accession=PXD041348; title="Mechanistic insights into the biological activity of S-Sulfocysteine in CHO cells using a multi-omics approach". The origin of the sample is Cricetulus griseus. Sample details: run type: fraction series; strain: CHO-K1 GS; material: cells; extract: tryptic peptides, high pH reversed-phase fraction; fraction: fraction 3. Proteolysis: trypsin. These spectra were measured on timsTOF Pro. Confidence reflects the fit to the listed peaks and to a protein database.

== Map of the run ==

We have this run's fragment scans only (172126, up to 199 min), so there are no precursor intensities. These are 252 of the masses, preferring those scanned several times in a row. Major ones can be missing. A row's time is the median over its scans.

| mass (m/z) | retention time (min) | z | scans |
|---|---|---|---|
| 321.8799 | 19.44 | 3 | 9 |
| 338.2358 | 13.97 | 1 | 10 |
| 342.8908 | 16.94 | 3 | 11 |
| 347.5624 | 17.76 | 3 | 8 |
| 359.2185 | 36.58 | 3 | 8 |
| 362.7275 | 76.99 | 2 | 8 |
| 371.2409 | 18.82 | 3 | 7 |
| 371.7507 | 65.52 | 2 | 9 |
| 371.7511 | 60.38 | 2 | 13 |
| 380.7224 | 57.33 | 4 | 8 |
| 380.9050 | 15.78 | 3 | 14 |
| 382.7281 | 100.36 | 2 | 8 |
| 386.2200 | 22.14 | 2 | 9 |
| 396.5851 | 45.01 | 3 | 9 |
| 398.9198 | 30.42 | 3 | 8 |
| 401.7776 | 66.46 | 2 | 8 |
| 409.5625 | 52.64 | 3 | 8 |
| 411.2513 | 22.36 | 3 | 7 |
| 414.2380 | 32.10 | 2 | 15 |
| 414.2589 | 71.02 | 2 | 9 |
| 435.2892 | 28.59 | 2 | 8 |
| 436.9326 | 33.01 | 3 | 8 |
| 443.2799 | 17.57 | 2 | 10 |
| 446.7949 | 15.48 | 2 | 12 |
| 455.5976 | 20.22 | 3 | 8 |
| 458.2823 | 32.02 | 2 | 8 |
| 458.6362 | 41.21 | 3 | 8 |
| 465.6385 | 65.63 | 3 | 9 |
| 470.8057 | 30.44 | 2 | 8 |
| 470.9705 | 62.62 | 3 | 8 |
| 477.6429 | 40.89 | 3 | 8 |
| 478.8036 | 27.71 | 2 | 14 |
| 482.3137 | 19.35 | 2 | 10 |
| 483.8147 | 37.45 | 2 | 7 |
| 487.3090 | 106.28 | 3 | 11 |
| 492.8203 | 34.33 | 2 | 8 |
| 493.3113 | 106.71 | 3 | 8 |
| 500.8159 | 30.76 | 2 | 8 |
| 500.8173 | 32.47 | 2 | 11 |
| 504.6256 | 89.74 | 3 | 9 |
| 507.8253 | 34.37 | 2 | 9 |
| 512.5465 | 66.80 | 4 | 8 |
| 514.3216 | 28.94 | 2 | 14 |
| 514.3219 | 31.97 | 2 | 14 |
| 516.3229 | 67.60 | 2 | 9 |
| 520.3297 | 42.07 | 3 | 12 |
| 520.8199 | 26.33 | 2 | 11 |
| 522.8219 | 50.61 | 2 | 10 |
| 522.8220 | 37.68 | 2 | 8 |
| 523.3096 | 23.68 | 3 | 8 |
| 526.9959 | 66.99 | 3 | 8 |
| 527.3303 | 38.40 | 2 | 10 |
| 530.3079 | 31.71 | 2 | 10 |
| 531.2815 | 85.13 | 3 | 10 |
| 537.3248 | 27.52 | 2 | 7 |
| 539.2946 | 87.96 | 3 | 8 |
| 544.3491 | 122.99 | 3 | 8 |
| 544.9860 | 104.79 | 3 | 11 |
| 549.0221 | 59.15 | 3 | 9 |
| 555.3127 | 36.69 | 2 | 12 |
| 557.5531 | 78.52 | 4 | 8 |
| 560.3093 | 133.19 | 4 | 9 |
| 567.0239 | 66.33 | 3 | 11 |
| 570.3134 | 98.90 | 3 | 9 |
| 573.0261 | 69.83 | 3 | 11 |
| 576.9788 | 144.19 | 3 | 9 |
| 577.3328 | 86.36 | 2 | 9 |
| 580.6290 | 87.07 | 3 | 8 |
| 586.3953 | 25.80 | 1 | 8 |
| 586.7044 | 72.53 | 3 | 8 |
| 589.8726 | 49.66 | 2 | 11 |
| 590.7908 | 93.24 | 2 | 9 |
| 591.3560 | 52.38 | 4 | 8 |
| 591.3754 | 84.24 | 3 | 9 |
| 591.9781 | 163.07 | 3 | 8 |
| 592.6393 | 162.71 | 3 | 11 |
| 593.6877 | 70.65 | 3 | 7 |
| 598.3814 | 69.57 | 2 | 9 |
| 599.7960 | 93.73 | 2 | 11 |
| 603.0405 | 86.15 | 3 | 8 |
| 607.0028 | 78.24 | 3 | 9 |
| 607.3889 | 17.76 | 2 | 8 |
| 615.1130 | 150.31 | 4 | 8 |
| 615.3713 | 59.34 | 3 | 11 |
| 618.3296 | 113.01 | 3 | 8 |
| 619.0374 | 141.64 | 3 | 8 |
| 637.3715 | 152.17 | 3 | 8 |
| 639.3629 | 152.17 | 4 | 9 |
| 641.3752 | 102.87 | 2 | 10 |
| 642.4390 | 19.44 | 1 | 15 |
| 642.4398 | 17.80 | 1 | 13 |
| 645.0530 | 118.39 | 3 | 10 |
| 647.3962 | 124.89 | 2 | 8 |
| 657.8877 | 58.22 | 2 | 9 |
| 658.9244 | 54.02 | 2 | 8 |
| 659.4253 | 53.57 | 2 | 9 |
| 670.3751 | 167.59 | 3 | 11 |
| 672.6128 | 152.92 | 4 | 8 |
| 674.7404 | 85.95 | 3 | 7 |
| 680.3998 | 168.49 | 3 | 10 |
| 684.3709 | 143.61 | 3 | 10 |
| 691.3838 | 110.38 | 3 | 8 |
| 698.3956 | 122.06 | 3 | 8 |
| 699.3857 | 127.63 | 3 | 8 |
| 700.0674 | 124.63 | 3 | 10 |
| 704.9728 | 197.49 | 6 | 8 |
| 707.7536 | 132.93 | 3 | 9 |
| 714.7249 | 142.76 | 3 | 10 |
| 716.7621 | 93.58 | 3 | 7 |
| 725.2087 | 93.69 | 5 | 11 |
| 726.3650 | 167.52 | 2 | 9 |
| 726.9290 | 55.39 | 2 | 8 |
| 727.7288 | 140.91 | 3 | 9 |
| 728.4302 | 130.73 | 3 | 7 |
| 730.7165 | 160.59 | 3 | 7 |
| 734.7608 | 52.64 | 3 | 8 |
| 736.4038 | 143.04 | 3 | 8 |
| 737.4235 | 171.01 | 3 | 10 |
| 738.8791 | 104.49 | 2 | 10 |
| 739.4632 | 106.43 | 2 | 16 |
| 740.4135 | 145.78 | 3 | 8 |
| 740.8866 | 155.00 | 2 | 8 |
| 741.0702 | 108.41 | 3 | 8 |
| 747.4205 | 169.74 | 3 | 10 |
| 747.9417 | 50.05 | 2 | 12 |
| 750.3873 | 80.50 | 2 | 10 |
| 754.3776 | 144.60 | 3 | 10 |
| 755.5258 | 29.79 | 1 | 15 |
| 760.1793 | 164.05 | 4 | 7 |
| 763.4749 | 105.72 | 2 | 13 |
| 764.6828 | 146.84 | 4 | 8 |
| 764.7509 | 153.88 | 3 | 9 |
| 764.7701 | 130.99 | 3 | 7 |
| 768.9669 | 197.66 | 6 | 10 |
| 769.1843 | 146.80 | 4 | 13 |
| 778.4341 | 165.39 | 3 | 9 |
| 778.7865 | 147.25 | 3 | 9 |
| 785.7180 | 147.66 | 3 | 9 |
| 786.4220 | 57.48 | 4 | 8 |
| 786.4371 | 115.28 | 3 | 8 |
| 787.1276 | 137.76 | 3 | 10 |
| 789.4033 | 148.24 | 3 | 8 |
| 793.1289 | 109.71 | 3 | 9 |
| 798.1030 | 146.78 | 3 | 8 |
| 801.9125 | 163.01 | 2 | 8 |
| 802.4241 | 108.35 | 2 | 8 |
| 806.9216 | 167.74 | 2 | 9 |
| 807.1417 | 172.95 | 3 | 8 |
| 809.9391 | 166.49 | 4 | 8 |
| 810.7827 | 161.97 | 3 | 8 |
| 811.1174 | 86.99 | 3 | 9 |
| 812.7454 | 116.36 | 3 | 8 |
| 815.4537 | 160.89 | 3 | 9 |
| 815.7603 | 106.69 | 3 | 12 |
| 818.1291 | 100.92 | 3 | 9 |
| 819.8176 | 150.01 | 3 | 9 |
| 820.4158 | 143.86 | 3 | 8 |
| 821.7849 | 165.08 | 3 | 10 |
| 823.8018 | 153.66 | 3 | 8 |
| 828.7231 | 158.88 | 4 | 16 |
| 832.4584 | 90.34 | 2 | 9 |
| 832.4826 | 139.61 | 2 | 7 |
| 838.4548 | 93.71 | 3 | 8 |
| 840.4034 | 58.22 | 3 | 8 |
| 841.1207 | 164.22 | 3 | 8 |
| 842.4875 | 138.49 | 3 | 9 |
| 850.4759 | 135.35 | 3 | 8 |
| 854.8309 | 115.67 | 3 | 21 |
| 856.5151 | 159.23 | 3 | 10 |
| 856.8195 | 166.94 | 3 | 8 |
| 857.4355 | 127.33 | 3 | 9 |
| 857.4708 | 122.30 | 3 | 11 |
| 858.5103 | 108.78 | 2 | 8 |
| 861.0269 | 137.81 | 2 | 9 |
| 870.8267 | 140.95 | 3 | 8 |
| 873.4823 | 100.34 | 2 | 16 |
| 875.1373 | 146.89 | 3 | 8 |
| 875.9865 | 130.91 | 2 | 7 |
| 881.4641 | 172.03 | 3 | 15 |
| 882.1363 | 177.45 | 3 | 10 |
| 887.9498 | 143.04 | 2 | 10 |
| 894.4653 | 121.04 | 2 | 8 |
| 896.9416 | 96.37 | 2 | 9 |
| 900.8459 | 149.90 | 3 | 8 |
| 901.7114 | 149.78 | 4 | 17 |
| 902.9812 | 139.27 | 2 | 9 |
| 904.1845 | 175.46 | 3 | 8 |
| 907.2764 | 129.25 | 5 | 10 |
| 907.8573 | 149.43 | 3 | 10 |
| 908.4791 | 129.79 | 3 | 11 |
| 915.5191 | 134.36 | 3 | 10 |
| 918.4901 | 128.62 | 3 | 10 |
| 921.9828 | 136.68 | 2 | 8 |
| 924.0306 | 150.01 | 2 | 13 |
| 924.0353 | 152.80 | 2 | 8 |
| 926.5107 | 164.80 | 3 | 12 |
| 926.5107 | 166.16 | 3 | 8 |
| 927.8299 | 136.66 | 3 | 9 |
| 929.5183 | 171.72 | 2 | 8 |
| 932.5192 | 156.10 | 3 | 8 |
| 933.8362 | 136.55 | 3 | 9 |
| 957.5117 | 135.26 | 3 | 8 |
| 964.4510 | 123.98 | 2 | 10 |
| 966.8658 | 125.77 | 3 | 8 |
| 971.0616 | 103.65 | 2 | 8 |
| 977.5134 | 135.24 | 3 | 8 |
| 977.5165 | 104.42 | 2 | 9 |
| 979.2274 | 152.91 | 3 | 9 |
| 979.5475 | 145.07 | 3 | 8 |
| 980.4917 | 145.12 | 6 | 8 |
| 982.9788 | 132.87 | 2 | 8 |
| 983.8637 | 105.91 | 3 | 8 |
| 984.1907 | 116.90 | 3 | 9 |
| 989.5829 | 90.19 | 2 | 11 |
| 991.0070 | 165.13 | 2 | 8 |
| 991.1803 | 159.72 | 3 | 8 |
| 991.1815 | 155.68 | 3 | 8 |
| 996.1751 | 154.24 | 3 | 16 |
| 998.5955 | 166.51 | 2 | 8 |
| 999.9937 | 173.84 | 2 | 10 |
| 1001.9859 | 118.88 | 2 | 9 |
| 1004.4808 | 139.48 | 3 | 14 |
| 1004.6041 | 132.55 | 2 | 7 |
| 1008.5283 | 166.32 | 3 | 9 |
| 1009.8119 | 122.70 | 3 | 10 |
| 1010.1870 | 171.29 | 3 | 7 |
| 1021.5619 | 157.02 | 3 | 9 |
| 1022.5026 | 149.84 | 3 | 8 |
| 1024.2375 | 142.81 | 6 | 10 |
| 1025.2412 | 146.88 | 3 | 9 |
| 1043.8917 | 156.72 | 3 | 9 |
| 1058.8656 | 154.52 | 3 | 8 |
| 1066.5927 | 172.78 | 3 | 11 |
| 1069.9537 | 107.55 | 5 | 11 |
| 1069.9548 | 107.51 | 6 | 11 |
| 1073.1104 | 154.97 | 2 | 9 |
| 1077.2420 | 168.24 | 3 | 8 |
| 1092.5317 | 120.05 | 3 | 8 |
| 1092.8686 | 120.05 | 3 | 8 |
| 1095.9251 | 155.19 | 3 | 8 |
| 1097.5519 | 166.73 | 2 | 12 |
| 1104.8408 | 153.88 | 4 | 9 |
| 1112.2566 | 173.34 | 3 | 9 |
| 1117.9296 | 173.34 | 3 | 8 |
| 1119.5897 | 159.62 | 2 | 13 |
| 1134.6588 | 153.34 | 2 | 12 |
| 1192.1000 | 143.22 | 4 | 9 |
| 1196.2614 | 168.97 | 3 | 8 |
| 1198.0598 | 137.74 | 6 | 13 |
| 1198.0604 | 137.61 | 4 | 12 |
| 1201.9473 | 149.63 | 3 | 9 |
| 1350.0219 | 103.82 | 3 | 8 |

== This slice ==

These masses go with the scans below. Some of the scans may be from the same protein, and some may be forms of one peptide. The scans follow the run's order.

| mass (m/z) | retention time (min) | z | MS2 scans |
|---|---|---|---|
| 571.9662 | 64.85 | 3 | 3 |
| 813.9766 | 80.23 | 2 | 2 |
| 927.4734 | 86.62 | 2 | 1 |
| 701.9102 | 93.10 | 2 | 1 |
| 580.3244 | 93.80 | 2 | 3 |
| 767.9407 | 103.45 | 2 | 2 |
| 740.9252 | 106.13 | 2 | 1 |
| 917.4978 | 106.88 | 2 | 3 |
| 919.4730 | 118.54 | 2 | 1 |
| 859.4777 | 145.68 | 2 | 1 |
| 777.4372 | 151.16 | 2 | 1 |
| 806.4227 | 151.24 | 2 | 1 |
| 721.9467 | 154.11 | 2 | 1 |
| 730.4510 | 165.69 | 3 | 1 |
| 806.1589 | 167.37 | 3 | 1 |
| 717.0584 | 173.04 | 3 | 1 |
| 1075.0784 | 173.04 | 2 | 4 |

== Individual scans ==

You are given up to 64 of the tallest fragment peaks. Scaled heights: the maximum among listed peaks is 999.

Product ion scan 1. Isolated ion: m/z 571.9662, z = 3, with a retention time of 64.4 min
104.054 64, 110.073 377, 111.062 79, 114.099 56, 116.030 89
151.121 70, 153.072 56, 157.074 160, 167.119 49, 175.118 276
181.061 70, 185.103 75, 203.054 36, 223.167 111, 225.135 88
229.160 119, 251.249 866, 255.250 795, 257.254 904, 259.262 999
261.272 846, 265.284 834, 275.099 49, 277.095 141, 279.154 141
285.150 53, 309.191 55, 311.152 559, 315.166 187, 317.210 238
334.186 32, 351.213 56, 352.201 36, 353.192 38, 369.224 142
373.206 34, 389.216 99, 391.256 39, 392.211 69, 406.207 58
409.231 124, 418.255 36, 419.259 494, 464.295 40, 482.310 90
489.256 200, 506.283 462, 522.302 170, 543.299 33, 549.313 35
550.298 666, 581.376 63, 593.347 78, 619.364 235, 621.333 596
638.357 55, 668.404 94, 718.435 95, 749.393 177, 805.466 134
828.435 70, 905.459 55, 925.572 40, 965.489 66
Peptide call: (+304.21)-NMAQC(+57.02)SVLPPRH, confident
Annotated peaks: 409.231 y3; 506.283 y4; 619.364 y5; 718.435 y6; 805.466 y7; 965.489 y8; 419.259 b1; 550.298 b2; 621.333 b3; 749.393 b4; 489.256 y4-17; 522.302 a2; 351.213 int PPR; 464.295 int LPPR; 104.054 M immonium; 110.073 H immonium

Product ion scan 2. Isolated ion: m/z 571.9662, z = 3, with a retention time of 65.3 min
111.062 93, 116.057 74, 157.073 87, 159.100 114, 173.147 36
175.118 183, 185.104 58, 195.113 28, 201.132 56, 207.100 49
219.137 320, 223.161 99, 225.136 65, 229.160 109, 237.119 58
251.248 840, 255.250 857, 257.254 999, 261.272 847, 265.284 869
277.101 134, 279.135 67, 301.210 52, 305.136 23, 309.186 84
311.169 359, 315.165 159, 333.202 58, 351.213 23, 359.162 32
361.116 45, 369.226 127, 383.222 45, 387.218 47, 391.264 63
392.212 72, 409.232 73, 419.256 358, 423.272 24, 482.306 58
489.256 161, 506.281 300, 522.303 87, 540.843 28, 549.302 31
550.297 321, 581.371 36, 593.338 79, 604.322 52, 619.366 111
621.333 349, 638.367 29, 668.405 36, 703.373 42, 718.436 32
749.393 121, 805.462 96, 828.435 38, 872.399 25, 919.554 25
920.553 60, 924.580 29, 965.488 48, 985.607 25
The same precursor as scan 1. Recurring here: scan 1's b3, b4, y3, y4, y5, y6, y7 and y8.
Peptide call: (+304.21)-NMAQC(+57.02)SVLPPRH, confident
Annotated peaks: 409.232 y3; 506.281 y4; 619.366 y5; 718.436 y6; 805.462 y7; 965.488 y8; 419.256 b1; 550.297 b2; 621.333 b3; 749.393 b4; 489.256 y4-17; 351.213 y6-17^2; 391.264 a1; 522.303 a2; 593.338 a3

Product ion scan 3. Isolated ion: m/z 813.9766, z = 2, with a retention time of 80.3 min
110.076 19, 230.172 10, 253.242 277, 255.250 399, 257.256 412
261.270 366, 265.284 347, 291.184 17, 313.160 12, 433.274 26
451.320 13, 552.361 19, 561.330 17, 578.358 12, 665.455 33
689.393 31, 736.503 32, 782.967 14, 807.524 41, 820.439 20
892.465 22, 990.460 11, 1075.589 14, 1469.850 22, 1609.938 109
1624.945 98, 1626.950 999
Peptide call: (+304.21)-QQQMAALTK(+304.21), probable
Annotated peaks: 451.320 y1; 552.361 y2; 665.455 y3; 736.503 y4; 807.524 y5; 433.274 b1; 561.330 b2; 689.393 b3; 820.439 b4; 1075.589 b7; 1626.950 p

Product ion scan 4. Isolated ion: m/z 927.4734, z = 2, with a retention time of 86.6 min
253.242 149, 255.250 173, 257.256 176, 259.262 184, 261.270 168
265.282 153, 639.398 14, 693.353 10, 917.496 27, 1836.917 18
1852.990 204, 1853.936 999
Peptide call: (+304.21)-C(+57.02)IDSFC(+57.02)QSTK(+304.21), possible
Annotated peaks: 639.398 y3; 693.353 b3; 1853.936 p

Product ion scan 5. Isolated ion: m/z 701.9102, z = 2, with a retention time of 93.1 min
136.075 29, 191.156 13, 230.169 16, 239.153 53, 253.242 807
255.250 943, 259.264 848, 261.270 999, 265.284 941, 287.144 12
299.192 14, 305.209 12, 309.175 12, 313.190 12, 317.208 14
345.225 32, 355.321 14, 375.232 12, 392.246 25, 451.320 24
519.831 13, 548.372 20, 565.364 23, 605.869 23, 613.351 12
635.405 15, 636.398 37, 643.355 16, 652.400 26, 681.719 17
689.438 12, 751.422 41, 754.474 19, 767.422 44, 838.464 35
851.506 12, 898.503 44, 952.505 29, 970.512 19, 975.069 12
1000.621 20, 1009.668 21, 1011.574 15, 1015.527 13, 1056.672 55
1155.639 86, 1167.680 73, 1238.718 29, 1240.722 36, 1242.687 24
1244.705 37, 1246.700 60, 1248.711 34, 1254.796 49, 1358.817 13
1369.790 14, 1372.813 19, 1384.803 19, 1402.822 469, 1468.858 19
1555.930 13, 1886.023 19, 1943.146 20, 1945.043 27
Peptide call: (+304.21)-SLFDANK(+304.21), probable
Annotated peaks: 451.320 y1; 565.364 y2; 636.398 y3; 751.422 y4; 898.503 y5; 1011.574 y6; 392.246 b1; 652.400 b3; 767.422 b4; 838.464 b5; 952.505 b6; 1402.822 p

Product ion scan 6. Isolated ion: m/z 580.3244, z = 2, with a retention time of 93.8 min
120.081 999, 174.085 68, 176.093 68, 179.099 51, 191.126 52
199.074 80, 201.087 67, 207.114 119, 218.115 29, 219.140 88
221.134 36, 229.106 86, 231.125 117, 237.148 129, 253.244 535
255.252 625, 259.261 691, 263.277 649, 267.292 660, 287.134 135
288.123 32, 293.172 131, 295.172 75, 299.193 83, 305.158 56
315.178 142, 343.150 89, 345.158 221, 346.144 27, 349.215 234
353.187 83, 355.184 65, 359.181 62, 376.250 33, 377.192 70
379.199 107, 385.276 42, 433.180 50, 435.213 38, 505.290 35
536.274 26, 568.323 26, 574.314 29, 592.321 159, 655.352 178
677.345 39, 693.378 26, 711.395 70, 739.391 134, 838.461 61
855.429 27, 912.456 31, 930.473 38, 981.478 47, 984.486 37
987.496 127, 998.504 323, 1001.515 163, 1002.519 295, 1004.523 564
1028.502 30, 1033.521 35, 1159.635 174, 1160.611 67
Peptide call: (+304.21)-AESFVFR, confident
Annotated peaks: 568.323 y4; 655.352 y5; 376.250 b1; 505.290 b2; 592.321 b3; 739.391 b4; 838.461 b5; 305.158 y2-17; 574.314 b3-18; 711.395 a4; 1159.635 p; 120.081 F immonium

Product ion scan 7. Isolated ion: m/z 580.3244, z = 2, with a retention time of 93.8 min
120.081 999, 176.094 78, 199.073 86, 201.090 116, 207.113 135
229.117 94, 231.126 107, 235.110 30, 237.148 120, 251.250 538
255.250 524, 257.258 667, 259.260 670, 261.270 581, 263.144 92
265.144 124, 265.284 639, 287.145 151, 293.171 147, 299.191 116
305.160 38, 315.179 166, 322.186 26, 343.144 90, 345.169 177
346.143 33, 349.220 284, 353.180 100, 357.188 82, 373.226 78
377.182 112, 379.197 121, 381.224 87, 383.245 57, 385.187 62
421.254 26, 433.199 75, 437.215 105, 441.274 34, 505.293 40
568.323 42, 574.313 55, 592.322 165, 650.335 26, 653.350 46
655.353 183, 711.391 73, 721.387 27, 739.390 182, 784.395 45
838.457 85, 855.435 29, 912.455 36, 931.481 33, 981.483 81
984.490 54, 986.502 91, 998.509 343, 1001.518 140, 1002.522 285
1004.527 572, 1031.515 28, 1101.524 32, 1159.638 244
The same precursor as scan 6 and at about the same time. Recurring here: scan 6's b2, b3, b4, b5, y4 and y5.
Peptide call: (+304.21)-AESFVFR, confident
Annotated peaks: 322.186 y2; 421.254 y3; 568.323 y4; 655.353 y5; 784.395 y6; 505.293 b2; 592.322 b3; 739.390 b4; 838.457 b5; 305.160 y2-17; 574.313 b3-18; 721.387 b4-18; 711.391 a4; 1159.638 p; 120.081 F immonium

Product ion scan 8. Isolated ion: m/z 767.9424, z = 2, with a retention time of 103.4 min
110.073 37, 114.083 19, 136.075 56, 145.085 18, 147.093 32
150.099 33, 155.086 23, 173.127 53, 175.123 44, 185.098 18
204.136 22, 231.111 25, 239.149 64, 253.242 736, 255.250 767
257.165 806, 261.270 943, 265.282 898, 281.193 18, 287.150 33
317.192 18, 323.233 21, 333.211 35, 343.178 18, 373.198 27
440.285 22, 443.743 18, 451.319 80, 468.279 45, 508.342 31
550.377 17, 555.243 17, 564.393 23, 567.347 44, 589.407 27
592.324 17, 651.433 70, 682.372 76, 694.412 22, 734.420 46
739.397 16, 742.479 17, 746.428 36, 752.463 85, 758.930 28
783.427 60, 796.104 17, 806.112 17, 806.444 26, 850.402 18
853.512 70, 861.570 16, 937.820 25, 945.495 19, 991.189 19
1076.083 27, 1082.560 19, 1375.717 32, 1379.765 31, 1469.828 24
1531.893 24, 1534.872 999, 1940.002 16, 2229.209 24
Peptide call: (+304.21)-YVDTPFGK(+304.21), probable
Annotated peaks: 451.319 y1; 508.342 y2; 752.463 y4; 853.512 y5; 468.279 b1; 567.347 b2; 682.372 b3; 783.427 b4; 440.285 a1; 758.930 p-18^2; 1534.872 p; 136.075 Y immonium

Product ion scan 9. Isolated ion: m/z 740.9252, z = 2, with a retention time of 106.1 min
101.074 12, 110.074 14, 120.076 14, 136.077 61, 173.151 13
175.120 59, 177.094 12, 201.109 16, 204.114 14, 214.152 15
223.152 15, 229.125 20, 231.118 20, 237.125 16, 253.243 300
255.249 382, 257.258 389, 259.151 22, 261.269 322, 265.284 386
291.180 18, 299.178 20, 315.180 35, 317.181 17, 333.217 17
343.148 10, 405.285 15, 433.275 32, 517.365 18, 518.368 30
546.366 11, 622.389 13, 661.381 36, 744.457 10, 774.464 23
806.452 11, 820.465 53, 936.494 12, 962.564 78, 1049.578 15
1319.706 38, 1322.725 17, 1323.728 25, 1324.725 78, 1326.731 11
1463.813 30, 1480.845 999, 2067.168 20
Peptide call: (+304.21)-QIDLLQQYR, probable
Annotated peaks: 175.120 y1; 820.465 y6; 433.275 b1; 546.366 b2; 661.381 b3; 774.464 b4; 405.285 a1; 518.368 a2; 1480.845 p; 136.077 Y immonium

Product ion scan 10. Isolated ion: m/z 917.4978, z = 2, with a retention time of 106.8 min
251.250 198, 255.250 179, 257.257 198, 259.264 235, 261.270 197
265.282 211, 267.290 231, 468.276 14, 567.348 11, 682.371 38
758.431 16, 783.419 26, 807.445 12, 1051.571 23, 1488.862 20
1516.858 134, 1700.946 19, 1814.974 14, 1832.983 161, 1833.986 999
Compared with scan 8, the neutral mass is about 299.11 Da heavier. Recurring here: scan 8's b1, b2, b3 and b4. Moved by the same mass: scan 8's y2 to 807.445 (y5 here), y4 to 1051.571 (y7 here).
Peptide call: (+304.21)-YVDTPFGK(+304.21)PSD, probable
Annotated peaks: 807.445 y5; 1051.571 y7; 468.276 b1; 567.348 b2; 682.371 b3; 783.419 b4; 1516.858 b8; 1700.946 b10; 1488.862 a8; 1833.986 p

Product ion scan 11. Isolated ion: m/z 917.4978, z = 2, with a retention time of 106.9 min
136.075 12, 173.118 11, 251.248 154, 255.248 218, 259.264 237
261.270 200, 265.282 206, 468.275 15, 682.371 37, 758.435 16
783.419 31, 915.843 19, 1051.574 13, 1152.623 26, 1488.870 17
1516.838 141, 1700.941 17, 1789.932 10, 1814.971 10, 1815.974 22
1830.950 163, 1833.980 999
The same precursor as scan 10 and at about the same time. The peaks in common include scan 10's b1, b3, b4, b8, b10 and y7.
Peptide call: (+304.21)-YVDTPFGK(+304.21)PSD, probable
Annotated peaks: 1051.574 y7; 1152.623 y8; 468.275 b1; 682.371 b3; 783.419 b4; 1516.838 b8; 1700.941 b10; 1488.870 a8; 1833.980 p; 136.075 Y immonium

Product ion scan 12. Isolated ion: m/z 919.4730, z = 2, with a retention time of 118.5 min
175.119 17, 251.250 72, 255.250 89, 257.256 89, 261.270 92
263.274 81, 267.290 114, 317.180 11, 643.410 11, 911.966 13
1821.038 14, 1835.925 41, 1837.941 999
Peptide call: (+304.21)-PQIGSMEWSETLR, possible
Annotated peaks: 175.119 y1; 643.410 b3; 1837.941 p

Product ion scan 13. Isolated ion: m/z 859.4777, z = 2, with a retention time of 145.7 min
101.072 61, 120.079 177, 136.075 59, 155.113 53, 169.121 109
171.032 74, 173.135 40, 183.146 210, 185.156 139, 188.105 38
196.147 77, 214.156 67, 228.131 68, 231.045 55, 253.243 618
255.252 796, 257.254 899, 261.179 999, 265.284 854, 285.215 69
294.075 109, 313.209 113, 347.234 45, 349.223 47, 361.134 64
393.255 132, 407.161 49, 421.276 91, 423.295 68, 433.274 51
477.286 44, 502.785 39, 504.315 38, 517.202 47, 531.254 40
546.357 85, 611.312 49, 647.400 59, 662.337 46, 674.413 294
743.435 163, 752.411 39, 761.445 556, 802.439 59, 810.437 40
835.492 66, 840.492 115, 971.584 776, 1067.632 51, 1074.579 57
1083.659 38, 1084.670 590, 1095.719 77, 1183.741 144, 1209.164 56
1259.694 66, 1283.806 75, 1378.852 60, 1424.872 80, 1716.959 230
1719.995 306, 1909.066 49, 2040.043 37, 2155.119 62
Peptide call: (+304.21)-QLQSPLIVQLC(+57.02)D, confident
Annotated peaks: 294.075 y2; 407.161 y3; 433.274 b1; 546.357 b2; 674.413 b3; 761.445 b4; 971.584 b6; 1084.670 b7; 1183.741 b8; 1424.872 b10; 517.202 y4-18; 743.435 b4-18; 840.492 b5-18; 1067.632 b7-17; 423.295 int PLIV; 101.072 Q immonium

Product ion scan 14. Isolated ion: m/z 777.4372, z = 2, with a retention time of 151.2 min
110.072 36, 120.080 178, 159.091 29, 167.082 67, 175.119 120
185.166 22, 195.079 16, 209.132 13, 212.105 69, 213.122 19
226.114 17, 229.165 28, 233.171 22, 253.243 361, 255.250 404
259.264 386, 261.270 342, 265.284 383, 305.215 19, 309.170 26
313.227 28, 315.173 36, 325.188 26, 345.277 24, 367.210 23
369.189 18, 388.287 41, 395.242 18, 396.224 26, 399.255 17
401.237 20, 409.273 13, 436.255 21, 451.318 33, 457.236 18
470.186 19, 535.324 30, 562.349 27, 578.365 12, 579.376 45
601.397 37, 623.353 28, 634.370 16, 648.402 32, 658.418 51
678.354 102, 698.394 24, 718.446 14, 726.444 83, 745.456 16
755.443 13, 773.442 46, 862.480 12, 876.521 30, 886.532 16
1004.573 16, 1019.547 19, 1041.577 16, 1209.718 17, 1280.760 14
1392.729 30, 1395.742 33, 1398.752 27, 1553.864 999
Peptide call: (+304.21)-MVIIDQFIDR, possible
Annotated peaks: 175.119 y1; 678.354 y5; 1019.547 y8; 436.255 b1; 535.324 b2; 648.402 b3; 876.521 b5; 1004.573 b6; 1553.864 p; 120.080 F immonium; 305.215 tag ion

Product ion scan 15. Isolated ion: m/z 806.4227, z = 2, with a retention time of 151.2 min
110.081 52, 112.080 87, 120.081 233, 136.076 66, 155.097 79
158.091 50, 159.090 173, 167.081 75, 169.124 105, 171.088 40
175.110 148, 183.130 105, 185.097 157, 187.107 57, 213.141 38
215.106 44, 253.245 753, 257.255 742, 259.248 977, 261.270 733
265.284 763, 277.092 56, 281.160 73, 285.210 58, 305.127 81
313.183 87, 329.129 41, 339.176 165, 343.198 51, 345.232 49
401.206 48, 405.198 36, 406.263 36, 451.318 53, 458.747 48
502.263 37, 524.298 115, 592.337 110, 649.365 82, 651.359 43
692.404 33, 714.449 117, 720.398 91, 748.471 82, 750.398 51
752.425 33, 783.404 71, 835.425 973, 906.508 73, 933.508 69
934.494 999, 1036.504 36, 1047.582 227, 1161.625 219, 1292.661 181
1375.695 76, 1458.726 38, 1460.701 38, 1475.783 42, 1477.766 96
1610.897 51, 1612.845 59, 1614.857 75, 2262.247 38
Peptide call: (+304.21)-TWGADVINMTTV, confident
Annotated peaks: 406.263 b1; 592.337 b2; 649.365 b3; 720.398 b4; 835.425 b5; 934.494 b6; 1047.582 b7; 1161.625 b8; 1292.661 b9; 1375.695 b10-18; 692.404 a4; 159.090 W immonium

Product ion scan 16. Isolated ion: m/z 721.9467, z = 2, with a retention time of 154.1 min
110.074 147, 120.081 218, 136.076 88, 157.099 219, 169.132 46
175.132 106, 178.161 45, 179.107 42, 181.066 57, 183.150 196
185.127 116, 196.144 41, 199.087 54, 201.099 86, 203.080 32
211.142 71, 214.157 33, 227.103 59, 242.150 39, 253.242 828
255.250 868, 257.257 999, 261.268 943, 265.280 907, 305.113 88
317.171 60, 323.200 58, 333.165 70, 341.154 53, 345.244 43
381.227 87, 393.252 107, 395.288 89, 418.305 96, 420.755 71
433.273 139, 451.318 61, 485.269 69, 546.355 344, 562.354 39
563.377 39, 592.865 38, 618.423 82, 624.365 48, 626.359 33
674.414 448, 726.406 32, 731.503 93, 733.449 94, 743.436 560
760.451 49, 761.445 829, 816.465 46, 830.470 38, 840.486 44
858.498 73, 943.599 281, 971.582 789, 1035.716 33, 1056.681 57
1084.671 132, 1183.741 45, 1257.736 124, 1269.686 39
Against scan 13, this peptide measures about 275.06 Da lighter. The peaks in common include that scan's b1, b2, b3, b4, b6, b7 and b8.
Peptide call: (+304.21)-QLQSPLIVQL, confident
Annotated peaks: 433.273 b1; 546.355 b2; 674.414 b3; 761.445 b4; 858.498 b5; 971.582 b6; 1084.671 b7; 1183.741 b8; 242.150 y2-18; 743.436 b4-18; 840.486 b5-18; 733.449 a4

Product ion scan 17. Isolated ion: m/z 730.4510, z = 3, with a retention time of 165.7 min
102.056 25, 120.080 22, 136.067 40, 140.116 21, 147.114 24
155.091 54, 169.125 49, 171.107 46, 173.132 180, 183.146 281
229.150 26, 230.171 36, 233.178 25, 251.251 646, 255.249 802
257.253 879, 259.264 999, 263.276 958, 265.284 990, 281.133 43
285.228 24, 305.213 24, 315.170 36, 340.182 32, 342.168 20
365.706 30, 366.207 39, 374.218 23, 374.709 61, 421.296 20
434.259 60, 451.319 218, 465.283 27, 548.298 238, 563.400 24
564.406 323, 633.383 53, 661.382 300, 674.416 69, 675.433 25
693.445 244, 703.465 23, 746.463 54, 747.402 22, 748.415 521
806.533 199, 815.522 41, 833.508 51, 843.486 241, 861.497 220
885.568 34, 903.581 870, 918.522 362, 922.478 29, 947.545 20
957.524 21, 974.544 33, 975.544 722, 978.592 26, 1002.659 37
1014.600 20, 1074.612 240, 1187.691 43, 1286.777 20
Peptide call: (+304.21)-ENISIGGVLVPLELK(+304.21), confident
Annotated peaks: 451.319 y1; 564.406 y2; 693.445 y3; 806.533 y4; 903.581 y5; 1002.659 y6; 434.259 b1; 548.298 b2; 661.382 b3; 748.415 b4; 861.497 b5; 918.522 b6; 975.544 b7; 1074.612 b8; 1187.691 b9; 1286.777 b10; 675.433 y3-18; 885.568 y5-18; 843.486 b5-18; 957.524 b7-18; 633.383 a3; 833.508 a5; 947.545 a7; 102.056 E immonium; 305.213 tag ion

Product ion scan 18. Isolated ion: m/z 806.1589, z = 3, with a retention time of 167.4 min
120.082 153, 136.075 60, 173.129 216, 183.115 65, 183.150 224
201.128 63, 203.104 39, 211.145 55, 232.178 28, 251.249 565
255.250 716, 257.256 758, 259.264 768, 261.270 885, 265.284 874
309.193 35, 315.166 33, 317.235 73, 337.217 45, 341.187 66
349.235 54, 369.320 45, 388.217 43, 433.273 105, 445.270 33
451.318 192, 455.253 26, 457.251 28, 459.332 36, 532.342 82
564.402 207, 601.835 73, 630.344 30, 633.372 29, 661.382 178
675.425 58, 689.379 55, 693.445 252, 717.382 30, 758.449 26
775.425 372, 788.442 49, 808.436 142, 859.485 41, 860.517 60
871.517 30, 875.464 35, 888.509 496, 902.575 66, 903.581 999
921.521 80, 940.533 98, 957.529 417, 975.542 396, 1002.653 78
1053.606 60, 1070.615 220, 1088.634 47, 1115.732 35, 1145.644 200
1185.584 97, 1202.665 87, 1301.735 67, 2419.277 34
Against scan 17, this peptide measures about 227.12 Da heavier. Recurring here: scan 17's y1, y2, y3, y5 and y6. Moved by the same mass: that scan's b1 to 661.382 (b3 here), b2 to 775.425 (b4 here), b3 to 888.509 (b5 here), b4 to 975.542 (b6 here), b5 to 1088.634 (b7 here).
Peptide call: (+304.21)-QVENISIGGVLVPLELK(+304.21), confident
Annotated peaks: 451.318 y1; 564.402 y2; 693.445 y3; 903.581 y5; 1002.653 y6; 1115.732 y7; 433.273 b1; 532.342 b2; 661.382 b3; 775.425 b4; 888.509 b5; 975.542 b6; 1088.634 b7; 1145.644 b8; 1202.665 b9; 1301.735 b10; 957.529 b6-18; 1070.615 b7-18; 860.517 a5; 315.166 int NIS

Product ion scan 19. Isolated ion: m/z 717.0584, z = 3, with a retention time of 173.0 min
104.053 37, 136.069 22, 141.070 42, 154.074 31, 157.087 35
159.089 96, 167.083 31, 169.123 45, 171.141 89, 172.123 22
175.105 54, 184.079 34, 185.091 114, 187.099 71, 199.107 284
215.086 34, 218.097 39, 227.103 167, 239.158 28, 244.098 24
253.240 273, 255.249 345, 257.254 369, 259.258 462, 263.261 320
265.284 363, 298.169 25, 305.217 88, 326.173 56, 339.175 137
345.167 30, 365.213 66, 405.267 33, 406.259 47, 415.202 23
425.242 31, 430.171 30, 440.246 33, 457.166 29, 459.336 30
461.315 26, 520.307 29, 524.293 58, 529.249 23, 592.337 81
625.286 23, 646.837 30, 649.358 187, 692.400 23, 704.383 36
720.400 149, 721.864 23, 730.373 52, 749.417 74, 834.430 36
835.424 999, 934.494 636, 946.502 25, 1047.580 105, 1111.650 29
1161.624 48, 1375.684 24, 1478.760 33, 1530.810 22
Compared with scan 15, this peptide measures about 537.32 Da heavier. The peaks in common include scan 15's b1, b2, b3, b4, b5, b6, b7 and b8.
Peptide call: (+304.21)-TWGADVINMTTVPEVVL, confident
Annotated peaks: 406.259 b1; 592.337 b2; 649.358 b3; 720.400 b4; 835.424 b5; 934.494 b6; 1047.580 b7; 1161.624 b8; 1375.684 b10-18; 692.400 a4; 326.173 int VPE; 430.171 int WGAD; 104.053 M immonium; 159.089 W immonium

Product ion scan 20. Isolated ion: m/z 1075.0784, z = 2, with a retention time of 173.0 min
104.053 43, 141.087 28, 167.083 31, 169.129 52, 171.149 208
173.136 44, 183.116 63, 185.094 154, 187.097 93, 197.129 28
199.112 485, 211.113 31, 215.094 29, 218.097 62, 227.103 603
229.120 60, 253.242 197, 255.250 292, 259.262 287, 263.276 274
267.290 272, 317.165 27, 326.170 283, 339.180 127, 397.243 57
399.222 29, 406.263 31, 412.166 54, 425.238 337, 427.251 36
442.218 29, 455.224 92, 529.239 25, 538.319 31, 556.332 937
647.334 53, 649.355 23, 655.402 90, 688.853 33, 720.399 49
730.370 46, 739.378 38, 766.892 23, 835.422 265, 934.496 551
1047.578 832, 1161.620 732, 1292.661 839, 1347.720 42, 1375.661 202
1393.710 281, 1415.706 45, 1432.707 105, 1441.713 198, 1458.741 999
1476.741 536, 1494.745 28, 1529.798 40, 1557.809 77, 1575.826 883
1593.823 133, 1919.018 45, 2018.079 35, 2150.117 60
Same neutral mass as scan 19, in a different charge state and at about the same time. The peaks in common include that scan's b1, b3, b4, b5, b6, b7 and b8.
Peptide call: (+304.21)-TWGADVINMTTVPEVVL, confident
Annotated peaks: 556.332 y5; 655.402 y6; 1557.809 y15; 406.263 b1; 649.355 b3; 720.399 b4; 835.422 b5; 934.496 b6; 1047.578 b7; 1161.620 b8; 1292.661 b9; 1393.710 b10; 1494.745 b11; 1593.823 b12; 2018.079 b16; 538.319 y5-18; 1476.741 b11-18; 1575.826 b12-18; 197.129 int VP; 227.103 int PE; 229.120 int EV; 326.170 int VPE; 399.222 int ADVI; 425.238 int VPEV; 104.053 M immonium

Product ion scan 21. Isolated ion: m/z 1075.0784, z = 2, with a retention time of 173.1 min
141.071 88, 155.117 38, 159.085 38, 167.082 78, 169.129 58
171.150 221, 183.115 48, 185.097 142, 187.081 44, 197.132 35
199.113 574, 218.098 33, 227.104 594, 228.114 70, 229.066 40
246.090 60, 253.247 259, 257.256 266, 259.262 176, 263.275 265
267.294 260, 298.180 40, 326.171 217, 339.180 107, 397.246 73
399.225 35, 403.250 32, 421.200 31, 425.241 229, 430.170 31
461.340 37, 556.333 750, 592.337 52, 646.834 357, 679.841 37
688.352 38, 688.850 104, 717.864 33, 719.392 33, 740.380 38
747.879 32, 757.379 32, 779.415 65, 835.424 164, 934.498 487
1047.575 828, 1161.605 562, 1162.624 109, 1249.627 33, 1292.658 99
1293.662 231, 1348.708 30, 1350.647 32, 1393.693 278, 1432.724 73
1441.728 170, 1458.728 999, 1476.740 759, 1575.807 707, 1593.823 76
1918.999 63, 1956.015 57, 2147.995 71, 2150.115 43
Same precursor as scan 20 and at about the same time. The peaks in common include that scan's b5, b6, b7, b8, b9, b10, b12 and y5.
Peptide call: (+304.21)-TWGADVINMTTVPEVVL, confident
Annotated peaks: 556.333 y5; 592.337 b2; 835.424 b5; 934.498 b6; 1047.575 b7; 1161.605 b8; 1292.658 b9; 1393.693 b10; 1593.823 b12; 1918.999 b15; 1476.740 b11-18; 1575.807 b12-18; 227.104 int PE; 246.090 int NM; 326.171 int VPE; 399.225 int ADVI; 425.241 int VPEV; 430.170 int WGAD

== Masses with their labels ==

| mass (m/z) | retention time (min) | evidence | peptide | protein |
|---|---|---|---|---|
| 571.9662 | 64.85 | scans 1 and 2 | (+304.21)-NMAQC(+57.02)SVLPPRH | Mtap |
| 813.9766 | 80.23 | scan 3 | (+304.21)-QQQMAALTK(+304.21) | Smchd1 |
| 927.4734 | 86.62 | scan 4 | (+304.21)-C(+57.02)IDSFC(+57.02)QSTK(+304.21) (uncertain) | Smchd1, if the peptide is right |
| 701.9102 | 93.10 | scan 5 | (+304.21)-SLFDANK(+304.21) | Smchd1 |
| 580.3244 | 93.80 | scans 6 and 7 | (+304.21)-AESFVFR | Mtap |
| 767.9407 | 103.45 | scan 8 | (+304.21)-YVDTPFGK(+304.21) | Mtap |
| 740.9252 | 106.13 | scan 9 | (+304.21)-QIDLLQQYR | Smchd1 |
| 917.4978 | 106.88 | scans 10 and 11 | (+304.21)-YVDTPFGK(+304.21)PSD | Mtap |
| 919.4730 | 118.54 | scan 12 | (+304.21)-PQIGSMEWSETLR (uncertain) | Mtap, if the peptide is right |
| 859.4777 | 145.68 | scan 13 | (+304.21)-QLQSPLIVQLC(+57.02)D | Smchd1 |
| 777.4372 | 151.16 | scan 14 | (+304.21)-MVIIDQFIDR (uncertain) | Mtap, if the peptide is right |
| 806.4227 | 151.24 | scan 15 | (+304.21)-TWGADVINMTTV | Mtap |
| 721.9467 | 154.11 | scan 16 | (+304.21)-QLQSPLIVQL | Smchd1 |
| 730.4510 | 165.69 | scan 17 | (+304.21)-ENISIGGVLVPLELK(+304.21) | Cnrip1 |
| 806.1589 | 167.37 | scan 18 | (+304.21)-QVENISIGGVLVPLELK(+304.21) | Cnrip1 |
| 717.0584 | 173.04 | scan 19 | (+304.21)-TWGADVINMTTVPEVVL | Mtap |
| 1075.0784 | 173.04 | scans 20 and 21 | (+304.21)-TWGADVINMTTVPEVVL | Mtap |

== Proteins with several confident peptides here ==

- Scans 1, 2, 6, 7, 8, 10, 11, 15, 19, 20 and 21: 6 peptides of S-methyl-5'-thioadenosine phosphorylase (Mtap, A0A8C2MQT0). These scans cover residues 33-43, 181-204 and 272-283 of its 283 residues. Scans 12 and 14 may belong here too.
- Scans 3, 5, 9, 13 and 16: 5 peptides of Structural maintenance of chromosomes flexible hinge domain-containing protein 1 (Smchd1, A0A9J7F898). These scans cover residues 1273-1284, 1617-1625, 1639-1645 and 1902-1910 of its 2003 residues. Scan 4 may belong here too.
- Scans 17 and 18: 2 peptides of CB1 cannabinoid receptor-interacting protein 1 (Cnrip1, G3HEF9). These scans cover residues 58-74 of its 164 residues.